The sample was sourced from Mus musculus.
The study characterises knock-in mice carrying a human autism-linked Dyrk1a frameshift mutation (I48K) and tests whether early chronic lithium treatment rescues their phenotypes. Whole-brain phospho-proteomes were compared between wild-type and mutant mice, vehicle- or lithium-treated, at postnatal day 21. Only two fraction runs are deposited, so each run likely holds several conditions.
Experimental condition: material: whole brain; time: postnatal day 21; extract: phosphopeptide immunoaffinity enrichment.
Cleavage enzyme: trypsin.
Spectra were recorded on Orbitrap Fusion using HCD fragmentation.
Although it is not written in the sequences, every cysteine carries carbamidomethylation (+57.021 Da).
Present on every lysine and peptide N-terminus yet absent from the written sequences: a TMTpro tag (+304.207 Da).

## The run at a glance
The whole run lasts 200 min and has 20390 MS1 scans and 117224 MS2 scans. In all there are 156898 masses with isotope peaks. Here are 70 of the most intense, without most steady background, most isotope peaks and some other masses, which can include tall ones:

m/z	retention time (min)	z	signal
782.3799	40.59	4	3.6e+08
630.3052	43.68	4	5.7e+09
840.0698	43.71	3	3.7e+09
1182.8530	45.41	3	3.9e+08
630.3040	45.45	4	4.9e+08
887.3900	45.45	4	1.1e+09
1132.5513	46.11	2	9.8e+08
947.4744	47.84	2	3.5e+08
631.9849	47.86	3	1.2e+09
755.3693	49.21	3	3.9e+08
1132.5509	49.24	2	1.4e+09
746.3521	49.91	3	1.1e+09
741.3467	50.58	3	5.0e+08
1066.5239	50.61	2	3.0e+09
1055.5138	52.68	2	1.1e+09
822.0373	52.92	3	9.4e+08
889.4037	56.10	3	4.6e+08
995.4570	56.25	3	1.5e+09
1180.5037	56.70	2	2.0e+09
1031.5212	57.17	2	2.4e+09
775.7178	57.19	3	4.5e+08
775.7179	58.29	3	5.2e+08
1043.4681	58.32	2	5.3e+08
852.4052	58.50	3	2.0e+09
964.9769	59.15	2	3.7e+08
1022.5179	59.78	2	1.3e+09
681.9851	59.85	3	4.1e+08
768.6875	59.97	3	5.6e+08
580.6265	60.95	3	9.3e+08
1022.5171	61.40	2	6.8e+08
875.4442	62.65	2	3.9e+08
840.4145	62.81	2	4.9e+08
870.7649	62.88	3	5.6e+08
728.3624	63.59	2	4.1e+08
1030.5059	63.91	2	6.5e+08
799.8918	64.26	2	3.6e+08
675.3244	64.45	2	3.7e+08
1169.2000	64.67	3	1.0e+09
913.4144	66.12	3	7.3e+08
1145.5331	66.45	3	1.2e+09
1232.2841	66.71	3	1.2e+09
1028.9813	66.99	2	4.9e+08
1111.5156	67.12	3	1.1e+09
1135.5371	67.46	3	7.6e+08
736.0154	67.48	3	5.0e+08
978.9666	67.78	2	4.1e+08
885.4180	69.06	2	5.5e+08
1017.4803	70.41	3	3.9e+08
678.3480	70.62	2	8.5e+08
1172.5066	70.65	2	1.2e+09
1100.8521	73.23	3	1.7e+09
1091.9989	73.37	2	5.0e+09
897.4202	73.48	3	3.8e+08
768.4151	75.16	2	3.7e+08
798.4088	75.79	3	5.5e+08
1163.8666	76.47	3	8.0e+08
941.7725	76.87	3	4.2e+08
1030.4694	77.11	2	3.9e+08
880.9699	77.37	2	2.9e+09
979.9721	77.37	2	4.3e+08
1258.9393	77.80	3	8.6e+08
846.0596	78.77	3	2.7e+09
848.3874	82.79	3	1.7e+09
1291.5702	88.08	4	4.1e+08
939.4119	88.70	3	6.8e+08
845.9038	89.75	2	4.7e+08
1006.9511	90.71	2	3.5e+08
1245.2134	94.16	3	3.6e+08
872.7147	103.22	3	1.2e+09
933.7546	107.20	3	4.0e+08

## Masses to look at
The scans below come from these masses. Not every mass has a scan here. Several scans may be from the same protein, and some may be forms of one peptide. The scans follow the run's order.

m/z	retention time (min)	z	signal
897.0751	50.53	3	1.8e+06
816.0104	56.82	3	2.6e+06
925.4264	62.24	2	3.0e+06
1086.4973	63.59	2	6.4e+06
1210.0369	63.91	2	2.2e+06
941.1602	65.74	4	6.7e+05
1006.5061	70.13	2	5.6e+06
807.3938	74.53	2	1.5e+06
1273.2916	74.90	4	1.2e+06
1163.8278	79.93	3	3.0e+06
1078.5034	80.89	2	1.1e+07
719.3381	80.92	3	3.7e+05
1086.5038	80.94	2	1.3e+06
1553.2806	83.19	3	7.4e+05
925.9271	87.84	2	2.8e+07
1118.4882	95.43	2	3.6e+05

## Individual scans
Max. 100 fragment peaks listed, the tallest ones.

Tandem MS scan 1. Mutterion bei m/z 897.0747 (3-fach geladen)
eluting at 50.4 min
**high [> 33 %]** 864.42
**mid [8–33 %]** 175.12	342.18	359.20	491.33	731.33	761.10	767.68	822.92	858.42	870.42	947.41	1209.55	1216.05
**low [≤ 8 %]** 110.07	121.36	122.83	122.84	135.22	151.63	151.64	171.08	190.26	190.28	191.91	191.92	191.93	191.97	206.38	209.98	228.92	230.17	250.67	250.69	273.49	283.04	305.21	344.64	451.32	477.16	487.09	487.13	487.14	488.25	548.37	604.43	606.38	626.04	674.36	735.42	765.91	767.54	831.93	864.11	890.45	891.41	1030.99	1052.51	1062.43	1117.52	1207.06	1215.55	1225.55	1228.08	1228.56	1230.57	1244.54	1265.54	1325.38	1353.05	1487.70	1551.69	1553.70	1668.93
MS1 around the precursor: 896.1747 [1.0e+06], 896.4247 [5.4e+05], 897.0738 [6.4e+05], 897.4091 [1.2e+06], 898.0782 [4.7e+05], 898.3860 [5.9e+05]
Peaks accounted for:
- 175.12: y1 +R
- 359.20: y3 +PS
- 488.25: y4 +E
- 731.33: y6 +NE
- 947.41: y8 +SE
- 1062.43: y9 +D
- 606.38: b3 +TSL
- 735.42: b4 +E
- 674.36: b9²⁺
- 342.18: y3-NH3
- 1244.54: y11-H3PO4
- 822.92: b12-H3PO4²⁺
- 864.42: parent-H3PO4³⁺
- 283.04: internal-S(+79.97)D
- 305.21: intact tag
Ranking:
#1 TSLEQCPARLS(+79.97)DSENEEPSR [90%]

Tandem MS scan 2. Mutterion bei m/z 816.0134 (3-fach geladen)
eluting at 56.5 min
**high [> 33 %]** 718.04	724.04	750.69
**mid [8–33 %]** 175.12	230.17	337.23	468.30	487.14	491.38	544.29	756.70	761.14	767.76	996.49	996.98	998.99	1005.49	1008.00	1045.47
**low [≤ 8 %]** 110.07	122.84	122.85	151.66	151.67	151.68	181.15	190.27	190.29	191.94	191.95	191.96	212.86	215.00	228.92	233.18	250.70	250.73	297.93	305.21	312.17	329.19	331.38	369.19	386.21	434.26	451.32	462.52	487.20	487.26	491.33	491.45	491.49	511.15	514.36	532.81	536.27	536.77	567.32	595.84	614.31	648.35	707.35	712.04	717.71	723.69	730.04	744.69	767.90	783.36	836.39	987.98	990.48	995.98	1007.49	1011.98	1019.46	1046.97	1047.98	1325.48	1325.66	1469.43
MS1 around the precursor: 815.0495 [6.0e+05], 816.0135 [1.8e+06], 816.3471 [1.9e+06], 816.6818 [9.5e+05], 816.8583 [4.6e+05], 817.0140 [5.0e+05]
Peaks accounted for:
- 175.12: y1 +R
- 329.19: y3 +PG
- 386.21: y4 +G
- 487.26: y5 +T
- 544.29: y6 +G
- 707.35: y7 +Y
- 836.39: y8 +E
- 434.26: b1 +E
- 312.17: y3-NH3
- 369.19: y4-NH3
- 1019.46: y11-H3PO4
- 468.30: b3-H3PO4²⁺
- 532.81: b4-H3PO4²⁺
- 783.36: parent-H3PO4³⁺
- 305.21: intact tag
Ranking:
#1 EKS(+79.97)ES(+79.97)GGS(+79.97)EYGTGPGR [90%]

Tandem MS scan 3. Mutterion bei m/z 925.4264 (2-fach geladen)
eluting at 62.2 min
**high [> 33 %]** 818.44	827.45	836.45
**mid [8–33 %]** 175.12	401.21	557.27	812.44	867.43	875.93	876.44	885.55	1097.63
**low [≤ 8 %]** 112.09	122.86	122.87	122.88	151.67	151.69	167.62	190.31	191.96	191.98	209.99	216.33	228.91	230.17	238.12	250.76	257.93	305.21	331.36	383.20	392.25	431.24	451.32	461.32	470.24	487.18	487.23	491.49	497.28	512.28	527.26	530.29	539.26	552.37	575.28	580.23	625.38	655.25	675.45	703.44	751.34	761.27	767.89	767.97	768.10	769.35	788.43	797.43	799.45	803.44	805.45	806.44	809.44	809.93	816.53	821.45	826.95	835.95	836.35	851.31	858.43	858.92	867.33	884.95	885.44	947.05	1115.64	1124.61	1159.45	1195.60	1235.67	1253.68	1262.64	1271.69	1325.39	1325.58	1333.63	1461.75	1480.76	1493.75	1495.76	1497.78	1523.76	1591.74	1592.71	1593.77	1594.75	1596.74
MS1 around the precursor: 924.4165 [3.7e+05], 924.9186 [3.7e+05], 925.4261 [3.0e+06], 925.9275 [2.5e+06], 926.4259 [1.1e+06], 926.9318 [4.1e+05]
Peaks accounted for:
- 175.12: y1 +R
- 401.21: y3 +PE
- 655.25: y5 +SS(+79.97)
- 867.33: y7 +PD
- 461.32: b1 +R
- 703.44: b3 +LE
- 816.53: b4 +I
- 1195.60: b7 +S(+79.97)PD
- 383.20: y3-H2O
- 470.24: y4-H3PO4
- 557.27: y5-H3PO4
- 769.35: y7-H3PO4
- 885.55: b5-H3PO4
- 1097.63: b7-H3PO4
- 675.45: a3
- 876.44: parent-H3PO4²⁺
- 112.09: immonium R-NH3
- 305.21: intact tag
Ranking:
#1 RLEIS(+79.97)PDSS(+79.97)PER [90%]
#2 RLEIS(+79.97)PDS(+79.97)SPER [5%]
The peaks do not settle the modification site.

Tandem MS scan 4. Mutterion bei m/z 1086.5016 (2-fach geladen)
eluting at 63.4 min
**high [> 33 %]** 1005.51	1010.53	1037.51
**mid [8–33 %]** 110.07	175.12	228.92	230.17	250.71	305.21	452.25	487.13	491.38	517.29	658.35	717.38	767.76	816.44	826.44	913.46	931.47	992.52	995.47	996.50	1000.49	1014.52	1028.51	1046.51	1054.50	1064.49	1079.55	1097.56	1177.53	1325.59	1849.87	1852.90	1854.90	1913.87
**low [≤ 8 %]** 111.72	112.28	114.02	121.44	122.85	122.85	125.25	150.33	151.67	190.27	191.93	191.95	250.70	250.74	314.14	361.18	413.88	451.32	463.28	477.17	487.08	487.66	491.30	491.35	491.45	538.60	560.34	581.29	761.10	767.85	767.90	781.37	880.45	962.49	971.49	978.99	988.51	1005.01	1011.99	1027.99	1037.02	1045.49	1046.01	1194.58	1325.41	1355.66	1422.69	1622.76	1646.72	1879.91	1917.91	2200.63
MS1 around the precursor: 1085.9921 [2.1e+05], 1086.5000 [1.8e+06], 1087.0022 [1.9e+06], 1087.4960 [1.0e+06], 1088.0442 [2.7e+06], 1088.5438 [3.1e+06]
Peaks accounted for:
- 175.12: y1 +R
- 361.18: y3 +GE
- 658.35: y6 +PSL
- 826.44: y8 +PA
- 913.46: y9 +S
- 1010.53: y10 +P
- 1177.53: y11 +S(+79.97)
- 452.25: b1 +M(+15.99)
- 581.29: b2 +E
- 781.37: b4 +AE
- 880.45: b5 +V
- 995.47: b6 +D
- 992.52: y10-H2O
- 1079.55: y11-H3PO4
- 1194.58: y12-H3PO4
- 1422.69: y14-H3PO4
- 1622.76: y16-H3PO4
- 517.29: b2-CH4SO
- 717.38: b4-CH4SO
- 816.44: b5-CH4SO
- 931.47: b6-CH4SO
- 1064.49: b7-H3PO4
- 1037.51: parent-H3PO4²⁺
- 1054.50: parent-CH4SO²⁺
- 305.21: intact tag
Ranking:
#1 M(+15.99)EAEVDS(+79.97)PSPAPSLGER [99%]

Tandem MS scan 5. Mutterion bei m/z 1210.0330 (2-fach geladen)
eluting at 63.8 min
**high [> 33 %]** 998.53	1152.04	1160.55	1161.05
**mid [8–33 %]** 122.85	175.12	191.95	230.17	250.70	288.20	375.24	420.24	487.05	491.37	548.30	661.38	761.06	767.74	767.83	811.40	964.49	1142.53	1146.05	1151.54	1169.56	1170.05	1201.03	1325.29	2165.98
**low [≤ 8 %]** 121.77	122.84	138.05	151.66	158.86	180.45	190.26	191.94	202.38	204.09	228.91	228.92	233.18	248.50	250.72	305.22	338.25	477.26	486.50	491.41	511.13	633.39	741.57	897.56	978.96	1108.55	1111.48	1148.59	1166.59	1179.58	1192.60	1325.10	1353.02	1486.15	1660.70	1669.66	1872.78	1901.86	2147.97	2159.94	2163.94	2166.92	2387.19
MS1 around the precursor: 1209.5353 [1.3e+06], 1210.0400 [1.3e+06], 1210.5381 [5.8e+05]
Peaks accounted for:
- 175.12: y1 +R
- 288.20: y2 +L
- 375.24: y3 +S
- 811.40: y7
- 420.24: b1 +D
- 477.26: b2 +G
- 548.30: b3 +A
- 661.38: b4 +L
- 964.49: b7 +SSE
- 1108.55: b9 +SG
- 1179.58: b10 +A
- 633.39: a4
- 1160.55: parent-H3PO4²⁺
- 1201.03: parent-NH3²⁺
- 305.22: intact tag
- 1161.05: parent-H3PO4²⁺ 13C
Ranking:
#1 DGALSSESGASSSS(+79.97)YSGESLR picked at isotope +1 [30%]
#2 DGALSSESGASS(+79.97)SSYSGESLR picked at isotope +1 [25%]
#3 DGALSSESGAS(+79.97)SSSYSGESLR picked at isotope +1 [20%]
#4 DGALSSESGASSS(+79.97)SYSGESLR picked at isotope +1 [15%]
The peaks do not settle the modification site.

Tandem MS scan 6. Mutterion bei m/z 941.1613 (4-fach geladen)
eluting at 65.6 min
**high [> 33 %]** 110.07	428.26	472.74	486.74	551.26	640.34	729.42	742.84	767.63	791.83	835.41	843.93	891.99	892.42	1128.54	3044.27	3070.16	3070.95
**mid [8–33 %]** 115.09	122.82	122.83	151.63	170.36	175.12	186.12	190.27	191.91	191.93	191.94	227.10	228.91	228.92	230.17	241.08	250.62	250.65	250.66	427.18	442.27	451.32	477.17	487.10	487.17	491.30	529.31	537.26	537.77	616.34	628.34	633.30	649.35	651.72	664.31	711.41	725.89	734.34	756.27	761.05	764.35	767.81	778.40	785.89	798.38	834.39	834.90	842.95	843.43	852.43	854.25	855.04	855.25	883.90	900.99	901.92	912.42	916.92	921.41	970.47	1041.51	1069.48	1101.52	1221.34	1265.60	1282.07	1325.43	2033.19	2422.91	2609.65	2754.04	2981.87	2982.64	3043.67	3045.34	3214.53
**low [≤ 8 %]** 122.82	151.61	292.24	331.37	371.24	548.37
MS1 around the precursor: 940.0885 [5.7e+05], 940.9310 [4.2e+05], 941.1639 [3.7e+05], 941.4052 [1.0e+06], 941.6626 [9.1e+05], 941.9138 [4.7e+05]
Peaks accounted for:
- 175.12: y1 +R
- 371.24: y3 +PV
- 186.12: y3²⁺
- 428.26: y4 +G
- 640.34: y6 +PD
- 970.47: y9 +SGW
- 1041.51: y10 +A
- 1128.54: y11 +S
- 1265.60: y12 +H
- 633.30: y12²⁺
- 798.38: y16²⁺
- 649.35: b3 +QSE
- 778.40: b4 +E
- 835.41: b5 +G
- 486.74: b6²⁺ +H
- 1101.52: b7 +E
- 551.26: b7²⁺
- 664.31: b9²⁺ +PE
- 764.35: b11²⁺ +AE
- 1282.07: y25-H3PO4²⁺
- 427.18: internal-EPEA
- 110.07: immonium H
Ranking:
#1 QSEEGHEPEAEES(+79.97)DLDSGSVHSASGWPDGPVR [95%]

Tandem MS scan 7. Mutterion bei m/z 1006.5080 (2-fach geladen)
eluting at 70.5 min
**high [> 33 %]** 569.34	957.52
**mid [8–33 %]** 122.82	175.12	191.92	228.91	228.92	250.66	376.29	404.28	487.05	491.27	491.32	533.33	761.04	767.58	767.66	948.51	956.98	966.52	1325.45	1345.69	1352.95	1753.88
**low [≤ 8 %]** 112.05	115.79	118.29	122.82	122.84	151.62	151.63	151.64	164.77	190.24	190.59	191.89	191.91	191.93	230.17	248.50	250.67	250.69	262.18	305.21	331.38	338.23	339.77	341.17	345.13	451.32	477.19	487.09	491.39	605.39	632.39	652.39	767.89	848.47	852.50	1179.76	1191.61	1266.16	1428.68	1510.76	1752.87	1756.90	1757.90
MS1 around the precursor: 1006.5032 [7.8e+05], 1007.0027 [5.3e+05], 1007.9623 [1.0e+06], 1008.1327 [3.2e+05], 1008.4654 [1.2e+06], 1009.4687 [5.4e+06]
Peaks accounted for:
- 175.12: y1 +R
- 569.34: y5
- 404.28: b1 +V
- 533.33: b2 +E
- 632.39: b3 +V
- 848.47: b5 +ES
- 1191.61: b10
- 652.39: y6-H3PO4
- 1510.76: y16-H3PO4
- 1345.69: b12-H3PO4
- 376.29: a1
- 957.52: parent-H3PO4²⁺
- 305.21: intact tag
Ranking:
#1 VEVESGGSAAAT(+79.97)PPLSR [98%]

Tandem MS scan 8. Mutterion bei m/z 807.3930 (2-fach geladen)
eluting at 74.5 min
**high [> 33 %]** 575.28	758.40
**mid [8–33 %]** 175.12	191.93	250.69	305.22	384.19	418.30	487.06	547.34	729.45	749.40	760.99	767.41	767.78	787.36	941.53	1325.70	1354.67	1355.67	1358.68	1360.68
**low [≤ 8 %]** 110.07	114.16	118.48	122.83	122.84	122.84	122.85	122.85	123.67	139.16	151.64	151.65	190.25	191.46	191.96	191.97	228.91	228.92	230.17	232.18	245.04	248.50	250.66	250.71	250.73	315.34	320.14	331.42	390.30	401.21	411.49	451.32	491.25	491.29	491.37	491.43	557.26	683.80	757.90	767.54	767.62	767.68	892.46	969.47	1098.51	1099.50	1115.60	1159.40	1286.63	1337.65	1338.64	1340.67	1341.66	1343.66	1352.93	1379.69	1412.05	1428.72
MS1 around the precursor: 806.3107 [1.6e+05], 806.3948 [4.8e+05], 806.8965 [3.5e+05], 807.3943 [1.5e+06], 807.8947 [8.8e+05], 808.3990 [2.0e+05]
Peaks accounted for:
- 175.12: y1 +R
- 401.21: y3 +PE
- 575.28: y5 +SS
- 787.36: y7 +PD
- 418.30: b1 +L
- 547.34: b2 +E
- 384.19: y3-NH3
- 557.26: y5-H2O
- 969.47: y9-H3PO4
- 1098.51: y10-H3PO4
- 729.45: b4-H3PO4
- 941.53: b6-H3PO4
- 1115.60: b8-H3PO4
- 390.30: a1
- 758.40: parent-H3PO4²⁺
- 305.22: intact tag
Ranking:
#1 LEIS(+79.97)PDSSPER [80%]

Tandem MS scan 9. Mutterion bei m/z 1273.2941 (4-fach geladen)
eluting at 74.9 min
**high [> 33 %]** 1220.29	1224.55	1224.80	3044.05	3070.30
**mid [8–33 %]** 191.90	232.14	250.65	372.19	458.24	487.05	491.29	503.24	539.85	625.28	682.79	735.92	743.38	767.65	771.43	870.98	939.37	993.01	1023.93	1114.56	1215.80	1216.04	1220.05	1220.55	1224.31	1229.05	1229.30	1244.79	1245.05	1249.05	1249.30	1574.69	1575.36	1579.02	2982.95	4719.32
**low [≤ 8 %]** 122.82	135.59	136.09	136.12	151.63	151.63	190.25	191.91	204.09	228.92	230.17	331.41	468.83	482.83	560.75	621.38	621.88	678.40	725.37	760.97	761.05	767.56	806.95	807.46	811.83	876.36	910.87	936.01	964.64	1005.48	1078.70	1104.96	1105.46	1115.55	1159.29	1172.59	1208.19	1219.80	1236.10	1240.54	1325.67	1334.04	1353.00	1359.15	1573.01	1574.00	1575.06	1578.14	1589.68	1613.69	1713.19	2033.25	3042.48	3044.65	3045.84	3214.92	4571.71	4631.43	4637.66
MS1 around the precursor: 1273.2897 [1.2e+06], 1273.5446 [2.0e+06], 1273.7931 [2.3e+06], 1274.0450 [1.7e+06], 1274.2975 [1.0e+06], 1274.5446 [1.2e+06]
Peaks accounted for:
- 232.14: y2 +GR
- 458.24: y4 +PE
- 743.38: y6 +ER
- 372.19: y6²⁺
- 1005.48: y8 +FD
- 503.24: y8²⁺
- 560.75: y9²⁺ +D
- 625.28: y10²⁺ +E
- 682.79: y11²⁺ +D
- 811.83: y13²⁺ +EE
- 876.36: y14²⁺ +E
- 964.64: b3 +KQV
- 482.83: b3²⁺
- 1078.70: b4 +N
- 539.85: b4²⁺
- 621.38: b5²⁺ +Y
- 678.40: b6²⁺ +N
- 735.92: b7²⁺ +D
- 771.43: b8²⁺ +A
- 806.95: b9²⁺ +A
- 870.98: b10²⁺ +Q
- 993.01: b12²⁺ +ED
- 1114.56: b14²⁺ +QD
- 725.37: y6-H2O
- 910.87: y15-H3PO4²⁺
- 939.37: y16-H3PO4²⁺
- 621.88: b5²⁺ 13C
- 807.46: b9²⁺ 13C
Ranking:
#1 KQVNYNDAAQEDQDNQS(+79.97)EYSVGS(+79.97)EEEDEDFDERPEGR [45%]
#2 KQVNYNDAAQEDQDNQSEYS(+79.97)VGS(+79.97)EEEDEDFDERPEGR [30%]
#3 KQVNYNDAAQEDQDNQSEY(+79.97)SVGS(+79.97)EEEDEDFDERPEGR [20%]
The peaks do not settle the modification site.

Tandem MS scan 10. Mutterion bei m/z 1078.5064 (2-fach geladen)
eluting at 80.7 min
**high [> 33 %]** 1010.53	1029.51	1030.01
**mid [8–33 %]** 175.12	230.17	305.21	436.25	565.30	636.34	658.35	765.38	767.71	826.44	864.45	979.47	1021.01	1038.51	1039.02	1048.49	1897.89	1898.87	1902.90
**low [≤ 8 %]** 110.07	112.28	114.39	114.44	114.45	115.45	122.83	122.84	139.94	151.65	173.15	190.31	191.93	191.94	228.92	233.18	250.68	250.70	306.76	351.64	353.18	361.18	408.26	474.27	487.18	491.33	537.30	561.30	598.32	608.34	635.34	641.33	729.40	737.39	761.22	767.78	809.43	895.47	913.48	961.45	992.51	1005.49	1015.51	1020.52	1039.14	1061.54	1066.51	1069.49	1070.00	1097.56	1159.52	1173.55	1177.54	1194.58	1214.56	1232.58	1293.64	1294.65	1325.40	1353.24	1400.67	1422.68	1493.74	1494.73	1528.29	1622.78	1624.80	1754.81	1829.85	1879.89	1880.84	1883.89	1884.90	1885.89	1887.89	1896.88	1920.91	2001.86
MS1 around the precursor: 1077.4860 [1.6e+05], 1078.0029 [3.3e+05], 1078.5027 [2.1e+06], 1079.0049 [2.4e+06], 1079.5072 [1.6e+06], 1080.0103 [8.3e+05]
Relative to scan 4, this peptide measures about 15.99 Da lighter. The peaks in common include that scan's y1, y3, y6, y8, y9 and y10. Moved by the same mass: scan 4's b1 to 436.25, b2 to 565.30, b4 to 765.38, b5 to 864.45, b6 to 979.47.
Peaks accounted for:
- 175.12: y1 +R
- 361.18: y3 +GE
- 474.27: y4 +L
- 561.30: y5 +S
- 658.35: y6 +P
- 729.40: y7 +A
- 826.44: y8 +P
- 913.48: y9 +S
- 1010.53: y10 +P
- 436.25: b1 +M
- 565.30: b2 +E
- 636.34: b3 +A
- 765.38: b4 +E
- 864.45: b5 +V
- 979.47: b6 +D
- 641.33: y6-NH3
- 895.47: y9-H2O
- 992.51: y10-H2O
- 1159.52: y11-H2O
- 1194.58: y12-H3PO4
- 1293.64: y13-H3PO4
- 1422.68: y14-H3PO4
- 1493.74: y15-H3PO4
- 1622.78: y16-H3PO4
- 961.45: b6-H2O
- 1048.49: b7-H3PO4
- 1232.58: b9-H3PO4
- 1400.67: b11-H3PO4
- 1883.89: b16-H3PO4
- 408.26: a1
- 537.30: a2
- 608.34: a3
- 737.39: a4
- 1029.51: parent-H3PO4²⁺
- 1069.49: parent-H2O²⁺
- 1070.00: parent-NH3²⁺
- 353.18: internal-PSPA
- 305.21: intact tag
- 1030.01: parent-H3PO4²⁺ 13C
- 1294.65: y13-H3PO4 13C
- 1494.73: y15-H3PO4 13C
- 1884.90: b16-H3PO4 13C
- 1885.89: b16-H3PO4 13C2
Ranking:
#1 MEAEVDS(+79.97)PSPAPSLGER [90%]
#2 MEAEVDSPS(+79.97)PAPSLGER [10%]
The peaks do not settle the modification site.

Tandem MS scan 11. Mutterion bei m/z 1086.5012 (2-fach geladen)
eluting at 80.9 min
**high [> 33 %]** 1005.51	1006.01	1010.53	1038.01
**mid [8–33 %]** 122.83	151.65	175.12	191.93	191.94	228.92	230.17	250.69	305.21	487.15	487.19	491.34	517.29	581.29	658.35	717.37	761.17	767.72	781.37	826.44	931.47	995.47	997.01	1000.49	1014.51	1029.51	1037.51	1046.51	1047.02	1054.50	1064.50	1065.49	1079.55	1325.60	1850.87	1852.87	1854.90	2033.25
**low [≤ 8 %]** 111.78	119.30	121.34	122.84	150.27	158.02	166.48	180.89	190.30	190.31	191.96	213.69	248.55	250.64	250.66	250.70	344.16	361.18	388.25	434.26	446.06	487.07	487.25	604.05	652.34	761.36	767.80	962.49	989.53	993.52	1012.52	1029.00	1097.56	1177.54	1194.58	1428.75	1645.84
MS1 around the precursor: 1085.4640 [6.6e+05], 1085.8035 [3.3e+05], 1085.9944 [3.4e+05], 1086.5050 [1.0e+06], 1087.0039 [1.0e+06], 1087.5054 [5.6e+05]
Same precursor as scan 4, but 17 min later. Recurring here: scan 4's b4, b6, y1, y3, y6, y8, y10 and y11.
Peaks accounted for:
- 175.12: y1 +R
- 361.18: y3 +GE
- 658.35: y6 +PSL
- 826.44: y8 +PA
- 1010.53: y10 +PS
- 1177.54: y11 +S(+79.97)
- 581.29: b2 +M(+15.99)E
- 652.34: b3 +A
- 781.37: b4 +E
- 995.47: b6 +VD
- 344.16: y3-NH3
- 1079.55: y11-H3PO4
- 1194.58: y12-H3PO4
- 517.29: b2-CH4SO
- 717.37: b4-CH4SO
- 931.47: b6-CH4SO
- 1064.50: b7-H3PO4
- 1037.51: parent-H3PO4²⁺
- 1054.50: parent-CH4SO²⁺
- 305.21: intact tag
- 1038.01: parent-H3PO4²⁺ 13C
Ranking:
#1 M(+15.99)EAEVDS(+79.97)PSPAPSLGER [95%]

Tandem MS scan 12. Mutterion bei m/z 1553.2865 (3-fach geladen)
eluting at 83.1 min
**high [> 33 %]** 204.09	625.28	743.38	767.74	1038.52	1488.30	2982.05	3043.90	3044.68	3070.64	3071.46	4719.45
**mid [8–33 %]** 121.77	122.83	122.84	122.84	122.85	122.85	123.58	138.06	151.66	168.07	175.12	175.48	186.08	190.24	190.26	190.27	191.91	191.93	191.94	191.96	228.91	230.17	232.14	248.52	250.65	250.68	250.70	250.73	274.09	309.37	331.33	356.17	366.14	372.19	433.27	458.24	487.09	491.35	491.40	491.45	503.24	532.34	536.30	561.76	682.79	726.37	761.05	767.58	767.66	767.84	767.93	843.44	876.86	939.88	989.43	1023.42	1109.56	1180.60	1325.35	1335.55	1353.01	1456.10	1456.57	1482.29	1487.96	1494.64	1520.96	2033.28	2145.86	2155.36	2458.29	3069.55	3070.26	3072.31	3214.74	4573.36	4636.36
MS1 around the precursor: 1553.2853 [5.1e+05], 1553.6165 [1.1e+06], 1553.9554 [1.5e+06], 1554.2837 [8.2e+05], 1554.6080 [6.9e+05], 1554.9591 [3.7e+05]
Peaks accounted for:
- 175.12: y1 +R
- 232.14: y2 +G
- 458.24: y4 +PE
- 743.38: y6 +ER
- 372.19: y6²⁺
- 503.24: y8²⁺ +FD
- 625.28: y10²⁺ +ED
- 682.79: y11²⁺ +D
- 433.27: b1 +Q
- 532.34: b2 +V
- 1038.52: b6
- 1109.56: b7 +A
- 1180.60: b8 +A
- 939.88: y16-NH3²⁺
Ranking:
#1 QVNYNDAAQEDQDNQS(+79.97)EYS(+79.97)VGSEEEDEDFDERPEGR [20%]
#2 QVNYNDAAQEDQDNQS(+79.97)EYSVGS(+79.97)EEEDEDFDERPEGR [20%]
#3 QVNYNDAAQEDQDNQSEYS(+79.97)VGS(+79.97)EEEDEDFDERPEGR [15%]
#4 QVNYNDAAQEDQDNQS(+79.97)EY(+79.97)SVGSEEEDEDFDERPEGR [10%]
The peaks do not settle the modification site.

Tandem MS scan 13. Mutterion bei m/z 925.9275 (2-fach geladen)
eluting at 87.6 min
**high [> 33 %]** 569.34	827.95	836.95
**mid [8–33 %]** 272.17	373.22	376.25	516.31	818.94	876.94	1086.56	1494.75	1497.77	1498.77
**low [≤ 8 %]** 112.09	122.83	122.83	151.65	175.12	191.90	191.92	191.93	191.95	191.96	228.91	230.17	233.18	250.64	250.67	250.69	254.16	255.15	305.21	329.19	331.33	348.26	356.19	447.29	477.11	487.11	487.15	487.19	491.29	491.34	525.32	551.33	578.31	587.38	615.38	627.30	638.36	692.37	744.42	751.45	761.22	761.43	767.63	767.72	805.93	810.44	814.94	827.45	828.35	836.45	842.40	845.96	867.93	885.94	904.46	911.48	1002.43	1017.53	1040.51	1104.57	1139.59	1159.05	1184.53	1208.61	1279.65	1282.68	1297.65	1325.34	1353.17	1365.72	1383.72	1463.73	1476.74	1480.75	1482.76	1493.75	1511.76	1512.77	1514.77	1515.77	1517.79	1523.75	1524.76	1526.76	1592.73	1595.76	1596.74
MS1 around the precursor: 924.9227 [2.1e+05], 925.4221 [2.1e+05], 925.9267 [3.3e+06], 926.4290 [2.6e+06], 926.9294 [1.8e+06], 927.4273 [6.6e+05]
Peaks accounted for:
- 175.12: y1 +R
- 272.17: y2 +P
- 373.22: y3 +T
- 569.34: y5 +PV
- 376.25: b1 +A
- 447.29: b2 +A
- 842.40: b5 +S(+79.97)VE
- 1002.43: b6 +C
- 254.16: y2-H2O
- 255.15: y2-NH3
- 356.19: y3-NH3
- 551.33: y5-H2O
- 638.36: y6-H3PO4
- 751.45: y7-H3PO4
- 911.48: y8-H3PO4
- 1040.51: y9-H3PO4
- 1139.59: y10-H3PO4
- 516.31: b3-H3PO4
- 615.38: b4-H3PO4
- 744.42: b5-H3PO4
- 904.46: b6-H3PO4
- 1017.53: b7-H3PO4
- 1184.53: b8-H3PO4
- 348.26: a1
- 876.94: parent-H3PO4²⁺
- 112.09: immonium R-NH3
- 305.21: intact tag
Ranking:
#1 AAS(+79.97)VECIS(+79.97)PVTPR [99%]

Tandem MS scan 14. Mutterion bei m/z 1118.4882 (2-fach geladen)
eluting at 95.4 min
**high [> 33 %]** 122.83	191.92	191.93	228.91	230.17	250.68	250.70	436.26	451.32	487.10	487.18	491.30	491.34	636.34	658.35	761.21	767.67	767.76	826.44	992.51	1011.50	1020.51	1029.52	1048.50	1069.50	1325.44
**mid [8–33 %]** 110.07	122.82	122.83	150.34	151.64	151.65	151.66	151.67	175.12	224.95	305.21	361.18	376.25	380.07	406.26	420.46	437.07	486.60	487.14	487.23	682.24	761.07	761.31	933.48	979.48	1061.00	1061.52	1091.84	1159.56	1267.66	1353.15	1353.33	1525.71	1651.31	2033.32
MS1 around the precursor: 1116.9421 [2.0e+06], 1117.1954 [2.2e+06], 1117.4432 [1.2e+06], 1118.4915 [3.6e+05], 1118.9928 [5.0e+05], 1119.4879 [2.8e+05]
Compared with scan 10, this peptide measures about 79.96 Da heavier. Shared peaks include that scan's b1, b3, b6, y1, y3, y6 and y8.
Peaks accounted for:
- 175.12: y1 +R
- 361.18: y3 +GE
- 658.35: y6 +PSL
- 826.44: y8 +PA
- 436.26: b1 +M
- 636.34: b3 +EA
- 979.48: b6 +EVD
- 992.51: y10-H3PO4
- 1048.50: b7-H3PO4
- 1069.50: parent-H3PO4²⁺
- 305.21: intact tag
Ranking:
#1 MEAEVDS(+79.97)PS(+79.97)PAPSLGER [99%]

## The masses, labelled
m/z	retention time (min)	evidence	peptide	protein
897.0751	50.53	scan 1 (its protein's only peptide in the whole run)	TSLEQCPARLS(+79.97)DSENEEPSR	Rnf169 (rests on one peptide)
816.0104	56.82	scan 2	EKS(+79.97)ES(+79.97)GGS(+79.97)EYGTGPGR	Chd3
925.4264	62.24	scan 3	RLEIS(+79.97)PDSS(+79.97)PER (site uncertain)	Pkp2
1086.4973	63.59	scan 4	M(+15.99)EAEVDS(+79.97)PSPAPSLGER	Chd3
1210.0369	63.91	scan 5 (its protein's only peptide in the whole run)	DGALSSESGASSSS(+79.97)YSGESLR picked at isotope +1 (site uncertain)	Ccdc177 (rests on one peptide)
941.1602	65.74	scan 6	QSEEGHEPEAEES(+79.97)DLDSGSVHSASGWPDGPVR	Chd3
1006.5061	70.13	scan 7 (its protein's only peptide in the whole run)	VEVESGGSAAAT(+79.97)PPLSR	Tsc22d4 (rests on one peptide)
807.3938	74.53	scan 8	LEIS(+79.97)PDSSPER (uncertain)	Pkp2, if the peptide is right
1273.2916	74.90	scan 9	KQVNYNDAAQEDQDNQS(+79.97)EYSVGS(+79.97)EEEDEDFDERPEGR (site uncertain)	Chd3
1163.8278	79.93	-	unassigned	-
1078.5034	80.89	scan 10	MEAEVDS(+79.97)PSPAPSLGER (site uncertain)	Chd3
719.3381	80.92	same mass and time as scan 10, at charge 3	MEAEVDS(+79.97)PSPAPSLGER (site uncertain)	Chd3
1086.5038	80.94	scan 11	M(+15.99)EAEVDS(+79.97)PSPAPSLGER	Chd3
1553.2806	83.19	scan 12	QVNYNDAAQEDQDNQS(+79.97)EYS(+79.97)VGSEEEDEDFDERPEGR (only a guess)	Chd3, if the peptide is right
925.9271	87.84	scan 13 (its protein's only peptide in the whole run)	AAS(+79.97)VECIS(+79.97)PVTPR	Shc3 (rests on one peptide)
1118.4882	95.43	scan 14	MEAEVDS(+79.97)PS(+79.97)PAPSLGER	Chd3

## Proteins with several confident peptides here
- Scans 2, 4, 6, 9, 10, 11 and 14: 4 peptides of Chromodomain helicase DNA binding protein 3 (Chd3, B1AR17). These scans cover residues 138-153, 365-396, 1397-1433 and 1645-1661 of its 2055 residues. Scan 12 may belong here too.